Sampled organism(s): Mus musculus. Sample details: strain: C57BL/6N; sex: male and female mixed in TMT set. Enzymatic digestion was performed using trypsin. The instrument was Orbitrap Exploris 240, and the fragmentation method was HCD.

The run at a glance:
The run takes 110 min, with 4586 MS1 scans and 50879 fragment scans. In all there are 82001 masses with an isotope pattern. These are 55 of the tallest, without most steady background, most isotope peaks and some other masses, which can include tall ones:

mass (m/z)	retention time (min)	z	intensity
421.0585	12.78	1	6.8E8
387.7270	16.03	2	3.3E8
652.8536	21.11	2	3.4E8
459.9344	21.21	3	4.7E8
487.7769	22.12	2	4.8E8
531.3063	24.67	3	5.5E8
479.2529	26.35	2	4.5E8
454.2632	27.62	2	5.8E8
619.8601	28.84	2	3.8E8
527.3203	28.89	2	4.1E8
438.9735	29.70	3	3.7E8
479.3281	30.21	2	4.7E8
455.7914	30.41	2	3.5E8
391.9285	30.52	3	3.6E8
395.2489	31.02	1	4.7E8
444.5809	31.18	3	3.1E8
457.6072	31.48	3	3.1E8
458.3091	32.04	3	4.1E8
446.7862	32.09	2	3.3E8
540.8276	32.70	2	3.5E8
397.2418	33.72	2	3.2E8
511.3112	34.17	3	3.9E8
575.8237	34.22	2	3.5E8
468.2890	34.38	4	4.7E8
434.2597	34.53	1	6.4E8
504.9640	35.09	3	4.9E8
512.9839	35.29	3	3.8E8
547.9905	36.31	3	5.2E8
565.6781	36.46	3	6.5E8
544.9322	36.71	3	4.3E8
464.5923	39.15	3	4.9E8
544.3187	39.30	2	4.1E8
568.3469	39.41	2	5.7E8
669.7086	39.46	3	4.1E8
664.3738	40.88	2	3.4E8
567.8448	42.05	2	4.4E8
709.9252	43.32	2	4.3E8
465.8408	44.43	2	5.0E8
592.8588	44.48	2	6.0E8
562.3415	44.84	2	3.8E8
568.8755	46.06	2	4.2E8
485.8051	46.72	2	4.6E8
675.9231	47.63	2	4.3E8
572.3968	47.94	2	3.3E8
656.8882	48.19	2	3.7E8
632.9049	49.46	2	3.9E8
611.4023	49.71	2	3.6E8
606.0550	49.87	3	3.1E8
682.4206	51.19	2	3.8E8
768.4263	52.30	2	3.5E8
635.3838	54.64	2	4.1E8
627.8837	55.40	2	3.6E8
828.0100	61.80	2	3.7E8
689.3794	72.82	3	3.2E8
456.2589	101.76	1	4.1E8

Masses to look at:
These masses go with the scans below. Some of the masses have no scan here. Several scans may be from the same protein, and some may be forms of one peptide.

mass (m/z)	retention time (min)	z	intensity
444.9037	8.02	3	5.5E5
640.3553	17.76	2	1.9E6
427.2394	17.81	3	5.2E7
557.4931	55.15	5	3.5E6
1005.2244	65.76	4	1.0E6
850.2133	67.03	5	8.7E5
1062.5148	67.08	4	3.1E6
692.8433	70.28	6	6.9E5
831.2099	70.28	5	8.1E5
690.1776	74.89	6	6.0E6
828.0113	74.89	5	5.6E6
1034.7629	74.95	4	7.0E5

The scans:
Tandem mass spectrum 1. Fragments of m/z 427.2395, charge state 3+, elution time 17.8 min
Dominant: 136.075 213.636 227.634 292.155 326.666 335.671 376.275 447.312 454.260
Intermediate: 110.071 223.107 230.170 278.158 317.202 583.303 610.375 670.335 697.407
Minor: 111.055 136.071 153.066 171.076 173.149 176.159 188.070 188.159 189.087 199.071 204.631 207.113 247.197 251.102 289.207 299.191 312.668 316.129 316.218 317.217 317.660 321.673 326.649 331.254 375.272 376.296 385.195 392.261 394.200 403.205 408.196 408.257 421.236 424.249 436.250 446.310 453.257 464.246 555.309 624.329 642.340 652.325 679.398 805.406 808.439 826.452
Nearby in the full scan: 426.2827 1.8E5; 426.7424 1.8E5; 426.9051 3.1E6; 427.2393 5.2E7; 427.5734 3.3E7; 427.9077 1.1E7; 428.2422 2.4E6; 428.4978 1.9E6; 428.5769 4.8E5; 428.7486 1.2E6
Fragment annotation: 376.28 y1 +K(+229.16) | 447.31 y2 +A | 610.38 y3 +Y | 697.41 y4 +S | 826.45 y5 +E | 317.20 b1 +(+229.16)-S | 454.26 b2 +H | 227.63 b2^2+ | 583.30 b3 +E | 292.16 b3^2+ | 670.34 b4 +S | 335.67 b4^2+ | 679.40 y4-H2O | 808.44 y5-H2O | 436.25 b2-H2O | 652.33 b4-H2O | 326.67 b4-H2O^2+ | 408.20 b5-H2O^2+ | 289.21 a1 | 555.31 a3 | 642.34 a4 | 421.24 precursor-H2O^3+ | 223.11 internal-SY-CO | 251.10 internal-SY | 110.07 immonium H | 136.08 immonium Y | 230.17 tag ion
Peptide call: (+229.16)-SHESYAK(+229.16) - 99%

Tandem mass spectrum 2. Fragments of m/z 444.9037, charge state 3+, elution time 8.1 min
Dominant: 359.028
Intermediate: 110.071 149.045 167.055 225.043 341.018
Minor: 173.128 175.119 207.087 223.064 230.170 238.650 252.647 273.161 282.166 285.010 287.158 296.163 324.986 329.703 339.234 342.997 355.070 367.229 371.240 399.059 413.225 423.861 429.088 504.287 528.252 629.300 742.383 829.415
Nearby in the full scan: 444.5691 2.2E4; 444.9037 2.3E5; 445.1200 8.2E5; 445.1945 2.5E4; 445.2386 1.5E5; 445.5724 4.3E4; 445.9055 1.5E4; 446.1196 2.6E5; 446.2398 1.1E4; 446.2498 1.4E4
Fragment annotation: 175.12 y1 +R | 413.23 y3 +HT | 528.25 y4 +D | 629.30 y5 +T | 742.38 y6 +L | 829.42 y7 +S | 367.23 b1 +(+229.16)-H | 504.29 b2 +H | 252.65 b2^2+ | 296.16 b3^2+ +S | 287.16 b3-H2O^2+ | 339.23 a1 | 110.07 immonium H | 230.17 tag ion
Peptide call: (+229.16)-HHSLTDHTR - 99%

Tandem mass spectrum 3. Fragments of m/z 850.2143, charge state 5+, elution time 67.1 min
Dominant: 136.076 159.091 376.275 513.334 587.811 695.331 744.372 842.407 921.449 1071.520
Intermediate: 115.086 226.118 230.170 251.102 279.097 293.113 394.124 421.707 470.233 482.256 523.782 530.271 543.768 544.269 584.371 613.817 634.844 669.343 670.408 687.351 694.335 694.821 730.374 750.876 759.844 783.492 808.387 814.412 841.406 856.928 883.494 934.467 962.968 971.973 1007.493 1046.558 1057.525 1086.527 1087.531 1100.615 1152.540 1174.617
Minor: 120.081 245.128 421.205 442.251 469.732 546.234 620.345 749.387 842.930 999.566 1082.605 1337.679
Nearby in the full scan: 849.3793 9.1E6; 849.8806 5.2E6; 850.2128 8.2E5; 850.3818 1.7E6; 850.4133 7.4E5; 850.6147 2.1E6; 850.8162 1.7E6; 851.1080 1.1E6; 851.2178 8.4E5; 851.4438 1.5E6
Fragment annotation: 376.28 y1 +K(+229.16) | 513.33 y2 +H | 584.37 y3 +A | 883.49 y6 +GNQ | 442.25 y6^2+ | 1046.56 y7 +Y | 523.78 y7^2+ | 1174.62 y9 +GA | 587.81 y9^2+ | 1337.68 y10 +Y | 669.34 y10^2+ | 750.88 y11^2+ +Y | 808.39 y12^2+ +D | 730.37 b4 | 613.82 b8^2+ | 687.35 b9^2+ +F | 744.37 b10^2+ +N | 856.93 b12^2+ +PQ | 921.45 b13^2+ +E | 971.97 b14^2+ +T | 1007.49 b15^2+ +A | 1071.52 b16^2+ +Q | 962.97 b14-H2O^2+ | 226.12 internal-PQ | 251.10 internal-DY-CO | 279.10 internal-DY | 394.12 internal-DYD | 120.08 immonium F | 136.08 immonium Y | 159.09 immonium W | 230.17 tag ion
Peptide call: (+229.16)-QGWERPGWFNPQETAQVLDYDYYGAYGNQAHK(+229.16) - 98%

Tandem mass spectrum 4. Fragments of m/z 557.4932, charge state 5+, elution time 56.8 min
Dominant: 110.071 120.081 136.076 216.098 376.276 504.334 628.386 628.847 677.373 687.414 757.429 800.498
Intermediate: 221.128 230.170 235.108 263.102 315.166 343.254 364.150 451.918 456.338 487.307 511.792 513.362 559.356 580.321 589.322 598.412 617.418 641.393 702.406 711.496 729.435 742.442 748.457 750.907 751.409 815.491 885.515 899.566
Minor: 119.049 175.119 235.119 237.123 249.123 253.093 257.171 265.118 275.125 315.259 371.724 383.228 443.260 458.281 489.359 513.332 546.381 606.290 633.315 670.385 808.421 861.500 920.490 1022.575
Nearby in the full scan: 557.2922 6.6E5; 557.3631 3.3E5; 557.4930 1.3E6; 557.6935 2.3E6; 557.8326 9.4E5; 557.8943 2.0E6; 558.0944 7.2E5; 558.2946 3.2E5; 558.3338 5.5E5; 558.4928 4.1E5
Fragment annotation: 376.28 y1 +K(+229.16) | 504.33 y2 +Q | 617.42 y3 +I | 748.46 y4 +M | 885.52 y5 +H | 443.26 y5^2+ | 1022.58 y6 +H | 511.79 y6^2+ | 580.32 y7^2+ +H | 628.85 y8^2+ +P | 677.37 y9^2+ +P | 451.92 y9^3+ | 750.91 y10^2+ +F | 808.42 y11^2+ +D | 343.25 b1 +(+229.16)-L | 456.34 b2 +L | 513.36 b3 +G | 628.39 b4 +D | 757.43 b5 +E | 920.49 b6 +Y | 487.31 y2-NH3 | 315.26 a1 | 729.44 a5 | 221.13 internal-TF-CO | 235.11 internal-FD-CO | 235.12 internal-PH | 237.12 internal-YT-CO | 249.12 internal-TF | 263.10 internal-FD | 265.12 internal-YT | 275.13 internal-HH | 364.15 internal-TFD | 606.29 internal-PPHHH | 110.07 immonium H | 120.08 immonium F | 136.08 immonium Y | 230.17 tag ion | 751.41 y10^2+ M+1
Peptide call: (+229.16)-LLGDEYTFDFPPHHHMIQK(+229.16) - 99%

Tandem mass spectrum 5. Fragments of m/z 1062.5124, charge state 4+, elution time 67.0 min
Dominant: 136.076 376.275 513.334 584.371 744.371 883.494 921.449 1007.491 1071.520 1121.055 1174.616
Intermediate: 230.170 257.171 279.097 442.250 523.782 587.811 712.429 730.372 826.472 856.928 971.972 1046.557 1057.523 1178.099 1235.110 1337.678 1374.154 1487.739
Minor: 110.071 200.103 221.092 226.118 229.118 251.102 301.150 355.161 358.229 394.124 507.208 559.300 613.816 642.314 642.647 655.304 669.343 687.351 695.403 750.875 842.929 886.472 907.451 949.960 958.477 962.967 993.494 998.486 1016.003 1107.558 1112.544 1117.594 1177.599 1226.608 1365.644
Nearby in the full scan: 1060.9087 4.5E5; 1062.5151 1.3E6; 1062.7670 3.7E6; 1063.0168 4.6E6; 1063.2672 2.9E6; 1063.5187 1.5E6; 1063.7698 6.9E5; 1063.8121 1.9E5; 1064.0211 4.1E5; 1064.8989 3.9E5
Same neutral mass as scan 3, in a different charge state and at about the same time. Shared peaks include scan 3's y6^2+, y7, y7^2+, y9, y9^2+, y10, y10^2+ and y11^2+.
Fragment annotation: 376.28 y1 +K(+229.16) | 513.33 y2 +H | 257.17 y2^2+ | 584.37 y3 +A | 712.43 y4 +Q | 826.47 y5 +N | 883.49 y6 +G | 442.25 y6^2+ | 1046.56 y7 +Y | 523.78 y7^2+ | 1117.59 y8 +A | 559.30 y8^2+ | 1174.62 y9 +G | 587.81 y9^2+ | 1337.68 y10 +Y | 669.34 y10^2+ | 750.88 y11^2+ +Y | 358.23 b1 +(+229.16)-Q | 730.37 b4 +GWE | 886.47 b5 +R | 613.82 b8^2+ +PGW | 687.35 b9^2+ +F | 1487.74 b10 +N | 744.37 b10^2+ | 856.93 b12^2+ +PQ | 921.45 b13^2+ +E | 971.97 b14^2+ +T | 1007.49 b15^2+ +A | 1071.52 b16^2+ +Q | 1121.06 b17^2+ +V | 1177.60 b18^2+ +L | 1235.11 b19^2+ +D | 1374.15 b21^2+ +YD | 695.40 y4-NH3 | 962.97 b14-H2O^2+ | 998.49 b15-H2O^2+ | 1112.54 b17-NH3^2+ | 1365.64 b21-NH3^2+ | 200.10 internal-AQ | 221.09 internal-YG | 226.12 internal-PQ | 229.12 internal-LD | 251.10 internal-DY-CO | 279.10 internal-DY | 301.15 internal-TAQ | 355.16 internal-PQE | 394.12 internal-DYD | 507.21 internal-LDYD | 655.30 internal-PQETAQ | 110.07 immonium H | 136.08 immonium Y | 230.17 tag ion | 1178.10 b18^2+ M+1
Peptide call: (+229.16)-QGWERPGWFNPQETAQVLDYDYYGAYGNQAHK(+229.16) - 99%

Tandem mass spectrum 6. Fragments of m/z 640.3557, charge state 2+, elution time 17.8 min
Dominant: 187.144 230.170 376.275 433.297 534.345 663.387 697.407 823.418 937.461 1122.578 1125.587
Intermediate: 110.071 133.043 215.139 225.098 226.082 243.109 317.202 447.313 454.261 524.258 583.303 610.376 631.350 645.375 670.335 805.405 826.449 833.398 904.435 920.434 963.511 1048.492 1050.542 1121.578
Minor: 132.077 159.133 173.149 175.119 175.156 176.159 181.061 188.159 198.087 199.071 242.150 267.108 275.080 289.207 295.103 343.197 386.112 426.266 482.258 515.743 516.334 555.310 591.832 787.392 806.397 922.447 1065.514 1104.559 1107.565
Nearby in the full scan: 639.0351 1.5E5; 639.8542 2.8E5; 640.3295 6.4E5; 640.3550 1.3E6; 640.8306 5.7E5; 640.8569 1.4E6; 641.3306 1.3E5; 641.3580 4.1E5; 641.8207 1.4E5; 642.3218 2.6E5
Same neutral mass as scan 1, at another charge and at about the same time. Recurring here: scan 1's b2, b3, b4, y1, y2, y3, y4 and y5.
Fragment annotation: 376.28 y1 +K(+229.16) | 447.31 y2 +A | 610.38 y3 +Y | 697.41 y4 +S | 826.45 y5 +E | 963.51 y6 +H | 482.26 y6^2+ | 317.20 b1 +(+229.16)-S | 454.26 b2 +H | 583.30 b3 +E | 670.34 b4 +S | 833.40 b5 +Y | 904.44 b6 +A | 289.21 a1 | 426.27 a2 | 555.31 a3 | 805.41 a5 | 631.35 precursor-H2O^2+ | 110.07 immonium H | 230.17 tag ion
Peptide call: (+229.16)-SHESYAK(+229.16) - 99%

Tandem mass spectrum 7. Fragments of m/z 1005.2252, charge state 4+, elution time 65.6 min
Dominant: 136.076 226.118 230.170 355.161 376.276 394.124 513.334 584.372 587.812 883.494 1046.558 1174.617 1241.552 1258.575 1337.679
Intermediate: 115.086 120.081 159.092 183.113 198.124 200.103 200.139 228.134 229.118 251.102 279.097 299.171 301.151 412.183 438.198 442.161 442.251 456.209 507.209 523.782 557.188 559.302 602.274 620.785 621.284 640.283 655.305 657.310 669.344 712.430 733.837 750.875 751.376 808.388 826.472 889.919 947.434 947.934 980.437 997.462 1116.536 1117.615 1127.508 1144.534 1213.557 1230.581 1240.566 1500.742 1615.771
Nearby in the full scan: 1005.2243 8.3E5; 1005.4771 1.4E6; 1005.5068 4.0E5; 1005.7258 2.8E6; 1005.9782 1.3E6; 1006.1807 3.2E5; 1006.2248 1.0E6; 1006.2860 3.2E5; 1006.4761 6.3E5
Relative to scan 5, the neutral mass is about 229.15 Da lighter. Recurring here: that scan's y7, y7^2+, y8^2+, y9, y9^2+, y10, y10^2+ and y11^2+. Moved by the same mass: that scan's b5 to 657.31, b10 to 1258.58.
Fragment annotation: 376.28 y1 +K(+229.16) | 513.33 y2 +H | 584.37 y3 +A | 712.43 y4 +Q | 826.47 y5 +N | 883.49 y6 +G | 442.25 y6^2+ | 1046.56 y7 +Y | 523.78 y7^2+ | 559.30 y8^2+ +A | 1174.62 y9 +G | 587.81 y9^2+ | 1337.68 y10 +Y | 669.34 y10^2+ | 1500.74 y11 +Y | 750.88 y11^2+ | 1615.77 y12 +D | 808.39 y12^2+ | 889.92 y13^2+ +Y | 947.43 y14^2+ +D | 657.31 b5 | 997.46 b8 +PGW | 1144.53 b9 +F | 1258.58 b10 +N | 640.28 b5-NH3 | 980.44 b8-NH3 | 1127.51 b9-NH3 | 1240.57 b10-H2O | 1241.55 b10-NH3 | 620.79 b10-H2O^2+ | 733.84 b12-NH3^2+ | 947.93 b16-H2O^2+ | 1116.54 a9 | 1230.58 a10 | 198.12 internal-PQ-CO | 200.10 internal-AQ | 200.14 internal-QV-CO | 226.12 internal-PQ | 228.13 internal-QV | 229.12 internal-LD | 251.10 internal-DY-CO | 279.10 internal-DY | 299.17 internal-AQV | 301.15 internal-TAQ | 355.16 internal-PQE | 394.12 internal-DYD | 442.16 internal-YDY | 456.21 internal-PQET | 507.21 internal-LDYD | 557.19 internal-DYDY | 602.27 internal-PGWFN | 655.31 internal-PQETAQ | 120.08 immonium F | 136.08 immonium Y | 159.09 immonium W | 230.17 tag ion | 621.28 b10-H2O^2+ M+1 | 751.38 y11^2+ M+1
Peptide call: QGWERPGWFNPQETAQVLDYDYYGAYGNQAHK(+229.16) - 99%

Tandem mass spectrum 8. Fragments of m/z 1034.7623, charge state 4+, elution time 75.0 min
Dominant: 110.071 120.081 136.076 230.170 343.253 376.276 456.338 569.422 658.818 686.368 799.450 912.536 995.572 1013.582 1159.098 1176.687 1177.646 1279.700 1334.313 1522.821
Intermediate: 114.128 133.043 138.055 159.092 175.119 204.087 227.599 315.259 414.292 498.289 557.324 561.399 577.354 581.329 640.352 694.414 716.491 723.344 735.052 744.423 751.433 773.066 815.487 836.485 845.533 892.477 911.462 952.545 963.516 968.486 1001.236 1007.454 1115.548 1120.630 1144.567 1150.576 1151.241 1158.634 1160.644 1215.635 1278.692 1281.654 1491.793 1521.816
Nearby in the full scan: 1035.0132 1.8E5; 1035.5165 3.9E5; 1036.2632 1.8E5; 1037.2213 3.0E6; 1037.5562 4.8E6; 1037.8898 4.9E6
Fragment annotation: 376.28 y1 +K(+229.16) | 815.49 y5 | 952.55 y6 +H | 744.42 y10^2+ | 836.49 y12^2+ +LA | 735.05 y17^3+ | 1159.10 y19^2+ +GG | 773.07 y19^3+ | 1215.64 y20^2+ +L | 581.33 b3 +(+229.16)-GFF | 694.41 b4 +L | 751.43 b5 +G | 911.46 b6 +C(+57.02) | 968.49 b7 +G | 1115.55 b8 +F | 1150.58 y19-NH3^2+ | 110.07 immonium H | 120.08 immonium F | 133.04 immonium C(cam) | 159.09 immonium W | 230.17 tag ion
Peptide call: (+229.16)-GFFLGC(+57.02)GFNSAGMMLGGGC(+57.02)GQELAHWIVHGRPEK(+229.16) - 90%

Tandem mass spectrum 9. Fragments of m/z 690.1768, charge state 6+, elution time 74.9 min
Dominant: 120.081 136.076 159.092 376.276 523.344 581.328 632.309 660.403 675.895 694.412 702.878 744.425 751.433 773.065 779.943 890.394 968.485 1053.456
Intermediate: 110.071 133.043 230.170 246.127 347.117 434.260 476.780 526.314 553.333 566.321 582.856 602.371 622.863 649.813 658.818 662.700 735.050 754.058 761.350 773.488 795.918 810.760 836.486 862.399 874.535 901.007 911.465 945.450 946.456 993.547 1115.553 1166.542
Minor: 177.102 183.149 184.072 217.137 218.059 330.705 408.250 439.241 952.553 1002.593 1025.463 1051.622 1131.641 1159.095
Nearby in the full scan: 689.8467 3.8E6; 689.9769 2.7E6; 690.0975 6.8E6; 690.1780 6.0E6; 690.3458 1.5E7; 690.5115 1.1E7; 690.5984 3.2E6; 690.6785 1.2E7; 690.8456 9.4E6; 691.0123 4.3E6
The same neutral mass as scan 8, in a different charge state and at about the same time. The peaks in common include that scan's b8, y1, y6, y10^2+, y12^2+, y17^3+, y19^2+ and y19^3+.
Fragment annotation: 376.28 y1 +K(+229.16) | 602.37 y3 +PE | 408.25 y5^2+ +GR | 952.55 y6 +H | 476.78 y6^2+ | 1051.62 y7 +V | 526.31 y7^2+ | 582.86 y8^2+ +I | 675.90 y9^2+ +W | 744.43 y10^2+ +H | 779.94 y11^2+ +A | 836.49 y12^2+ +L | 901.01 y13^2+ +E | 993.55 y15^2+ +GQ | 662.70 y15^3+ | 735.05 y17^3+ +GC(+57.02) | 754.06 y18^3+ +G | 1159.10 y19^2+ +G | 773.07 y19^3+ | 810.76 y20^3+ +L | 434.26 b2 +(+229.16)-GF | 581.33 b3 +F | 694.41 b4 +L | 751.43 b5 +G | 911.47 b6 +C(+57.02) | 968.49 b7 +G | 1115.55 b8 +F | 553.33 a3 | 218.06 internal-GC(+57.02) | 110.07 immonium H | 120.08 immonium F | 133.04 immonium C(cam) | 159.09 immonium W | 230.17 tag ion
Peptide call: (+229.16)-GFFLGC(+57.02)GFNSAGMMLGGGC(+57.02)GQELAHWIVHGRPEK(+229.16) - 99%
Probable co-eluting peptide: (+229.16)-GETDEEYLWC(+57.02)IEQTLHFK(+229.16), charge 4, m/z 689.85; its peaks: 523.34 y2 | 632.31 b4 | 660.40 y3 | 761.35 b5 | 773.49 y4 | 874.54 y5 | 890.39 b6 | 1002.59 y6 | 1053.46 b7 | 1131.64 y7 | 1166.54 b8

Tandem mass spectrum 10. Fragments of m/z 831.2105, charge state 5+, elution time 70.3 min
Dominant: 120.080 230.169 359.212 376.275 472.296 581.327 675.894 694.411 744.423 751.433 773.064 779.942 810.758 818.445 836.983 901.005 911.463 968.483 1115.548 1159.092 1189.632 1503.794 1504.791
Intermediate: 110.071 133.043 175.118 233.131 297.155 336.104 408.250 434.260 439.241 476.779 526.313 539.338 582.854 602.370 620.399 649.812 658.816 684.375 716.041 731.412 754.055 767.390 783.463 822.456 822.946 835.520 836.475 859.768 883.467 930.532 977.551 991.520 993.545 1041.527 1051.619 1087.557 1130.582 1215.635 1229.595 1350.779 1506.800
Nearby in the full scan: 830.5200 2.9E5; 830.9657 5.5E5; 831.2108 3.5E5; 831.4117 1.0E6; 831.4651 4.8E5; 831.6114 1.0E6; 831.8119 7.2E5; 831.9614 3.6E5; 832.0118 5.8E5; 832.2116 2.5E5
Compared with scan 8, this peptide measures about 16.00 Da heavier. Shared peaks include scan 8's b6, b7, b8, y1, y10^2+, y19^2+, y19^3+ and y20^2+.
Fragment annotation: 376.28 y1 +K(+229.16) | 602.37 y3 +PE | 408.25 y5^2+ +GR | 476.78 y6^2+ +H | 1051.62 y7 +V | 526.31 y7^2+ | 582.85 y8^2+ +I | 1350.78 y9 +W | 675.89 y9^2+ | 744.42 y10^2+ +H | 779.94 y11^2+ +A | 901.01 y13^2+ +EL | 993.55 y15^2+ +GQ | 716.04 y16^3+ +C(+57.02) | 1130.58 y18^2+ +GG | 754.06 y18^3+ | 1159.09 y19^2+ +G | 773.06 y19^3+ | 1215.64 y20^2+ +L | 810.76 y20^3+ | 859.77 y21^3+ +M(+15.99) | 434.26 b2 +(+229.16)-GF | 581.33 b3 +F | 694.41 b4 +L | 751.43 b5 +G | 911.46 b6 +C(+57.02) | 968.48 b7 +G | 1115.55 b8 +F | 1229.60 b9 +N | 883.47 a6 | 1087.56 a8 | 336.10 internal-GMM(+15.99) | 110.07 immonium H | 120.08 immonium F | 133.04 immonium C(cam) | 230.17 tag ion
Peptide call: (+229.16)-GFFLGC(+57.02)GFNSAGMM(+15.99)LGGGC(+57.02)GQELAHWIVHGRPEK(+229.16) - 50%; else (+229.16)-GFFLGC(+57.02)GFNSAGM(+15.99)MLGGGC(+57.02)GQELAHWIVHGRPEK(+229.16) - 45%
Same sequence; the site is what is uncertain.
Probable co-eluting peptide: (+229.16)-ELPDLEDLMK(+229.16), charge 2, m/z 830.97; its peaks: 472.30 b2 | 620.40 y3 | 684.38 b4 | 977.55 y6 | 1041.53 b7 | 1189.63 y8

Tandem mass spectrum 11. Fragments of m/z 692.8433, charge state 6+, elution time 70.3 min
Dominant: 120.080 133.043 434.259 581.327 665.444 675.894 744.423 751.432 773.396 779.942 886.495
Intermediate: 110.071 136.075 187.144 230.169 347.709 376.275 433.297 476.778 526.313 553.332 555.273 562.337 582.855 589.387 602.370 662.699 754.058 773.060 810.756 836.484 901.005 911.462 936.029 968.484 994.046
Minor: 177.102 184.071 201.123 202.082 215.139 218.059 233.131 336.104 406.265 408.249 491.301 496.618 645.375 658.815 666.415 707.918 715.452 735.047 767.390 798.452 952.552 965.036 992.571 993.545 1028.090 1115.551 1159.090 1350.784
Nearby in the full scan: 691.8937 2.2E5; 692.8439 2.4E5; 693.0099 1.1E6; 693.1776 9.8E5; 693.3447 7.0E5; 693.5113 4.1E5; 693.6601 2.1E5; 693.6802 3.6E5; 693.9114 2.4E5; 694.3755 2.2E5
Fragment annotation: 376.28 y1 +K(+229.16) | 602.37 y3 +PE | 408.25 y5^2+ +GR | 952.55 y6 +H | 476.78 y6^2+ | 526.31 y7^2+ +V | 582.86 y8^2+ +I | 1350.78 y9 +W | 675.89 y9^2+ | 744.42 y10^2+ +H | 496.62 y10^3+ | 779.94 y11^2+ +A | 836.48 y12^2+ +L | 901.01 y13^2+ +E | 965.04 y14^2+ +Q | 993.55 y15^2+ +G | 662.70 y15^3+ | 735.05 y17^3+ +GC(+57.02) | 754.06 y18^3+ +G | 1159.09 y19^2+ +G | 773.06 y19^3+ | 810.76 y20^3+ +L | 434.26 b2 +(+229.16)-GF | 581.33 b3 +F | 751.43 b5 +LG | 911.46 b6 +C(+57.02) | 968.48 b7 +G | 1115.55 b8 +F | 406.27 a2 | 553.33 a3 | 184.07 internal-NS-H2O | 202.08 internal-NS | 218.06 internal-GC(+57.02) | 336.10 internal-GMM(+15.99) | 110.07 immonium H | 120.08 immonium F | 133.04 immonium C(cam) | 230.17 tag ion | 773.40 y19^3+ M+1 | 994.05 y15^2+ M+1
Peptide call: (+229.16)-GFFLGC(+57.02)GFNSAGMM(+15.99)LGGGC(+57.02)GQELAHWIVHGRPEK(+229.16) - 50%; else (+229.16)-GFFLGC(+57.02)GFNSAGM(+15.99)MLGGGC(+57.02)GQELAHWIVHGRPEK(+229.16) - 50%
Same sequence; the site is what is uncertain.

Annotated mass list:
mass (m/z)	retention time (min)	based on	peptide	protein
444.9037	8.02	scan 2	(+229.16)-HHSLTDHTR	Sardh
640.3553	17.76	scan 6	(+229.16)-SHESYAK(+229.16)	Sardh
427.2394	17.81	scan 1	(+229.16)-SHESYAK(+229.16)	Sardh
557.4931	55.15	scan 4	(+229.16)-LLGDEYTFDFPPHHHMIQK(+229.16)	Sardh
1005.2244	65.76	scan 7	QGWERPGWFNPQETAQVLDYDYYGAYGNQAHK(+229.16)	Sardh
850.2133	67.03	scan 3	(+229.16)-QGWERPGWFNPQETAQVLDYDYYGAYGNQAHK(+229.16)	Sardh
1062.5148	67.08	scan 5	(+229.16)-QGWERPGWFNPQETAQVLDYDYYGAYGNQAHK(+229.16)	Sardh
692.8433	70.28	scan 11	(+229.16)-GFFLGC(+57.02)GFNSAGMM(+15.99)LGGGC(+57.02)GQELAHWIVHGRPEK(+229.16) (site uncertain)	Sardh
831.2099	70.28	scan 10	(+229.16)-GFFLGC(+57.02)GFNSAGMM(+15.99)LGGGC(+57.02)GQELAHWIVHGRPEK(+229.16) (site uncertain)	Sardh
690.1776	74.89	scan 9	(+229.16)-GFFLGC(+57.02)GFNSAGMMLGGGC(+57.02)GQELAHWIVHGRPEK(+229.16)	Sardh
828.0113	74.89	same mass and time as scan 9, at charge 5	(+229.16)-GFFLGC(+57.02)GFNSAGMMLGGGC(+57.02)GQELAHWIVHGRPEK(+229.16)	Sardh
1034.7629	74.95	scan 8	(+229.16)-GFFLGC(+57.02)GFNSAGMMLGGGC(+57.02)GQELAHWIVHGRPEK(+229.16)	Sardh

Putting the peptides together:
- Scans 1, 2, 3, 4, 5, 6, 7, 8, 9, 10 and 11: 5 peptides of Sarcosine dehydrogenase, mitochondrial (Sardh, Q99LB7). These scans cover residues 403-436, 447-455, 461-467, 504-535 and 542-560 of its 919 residues.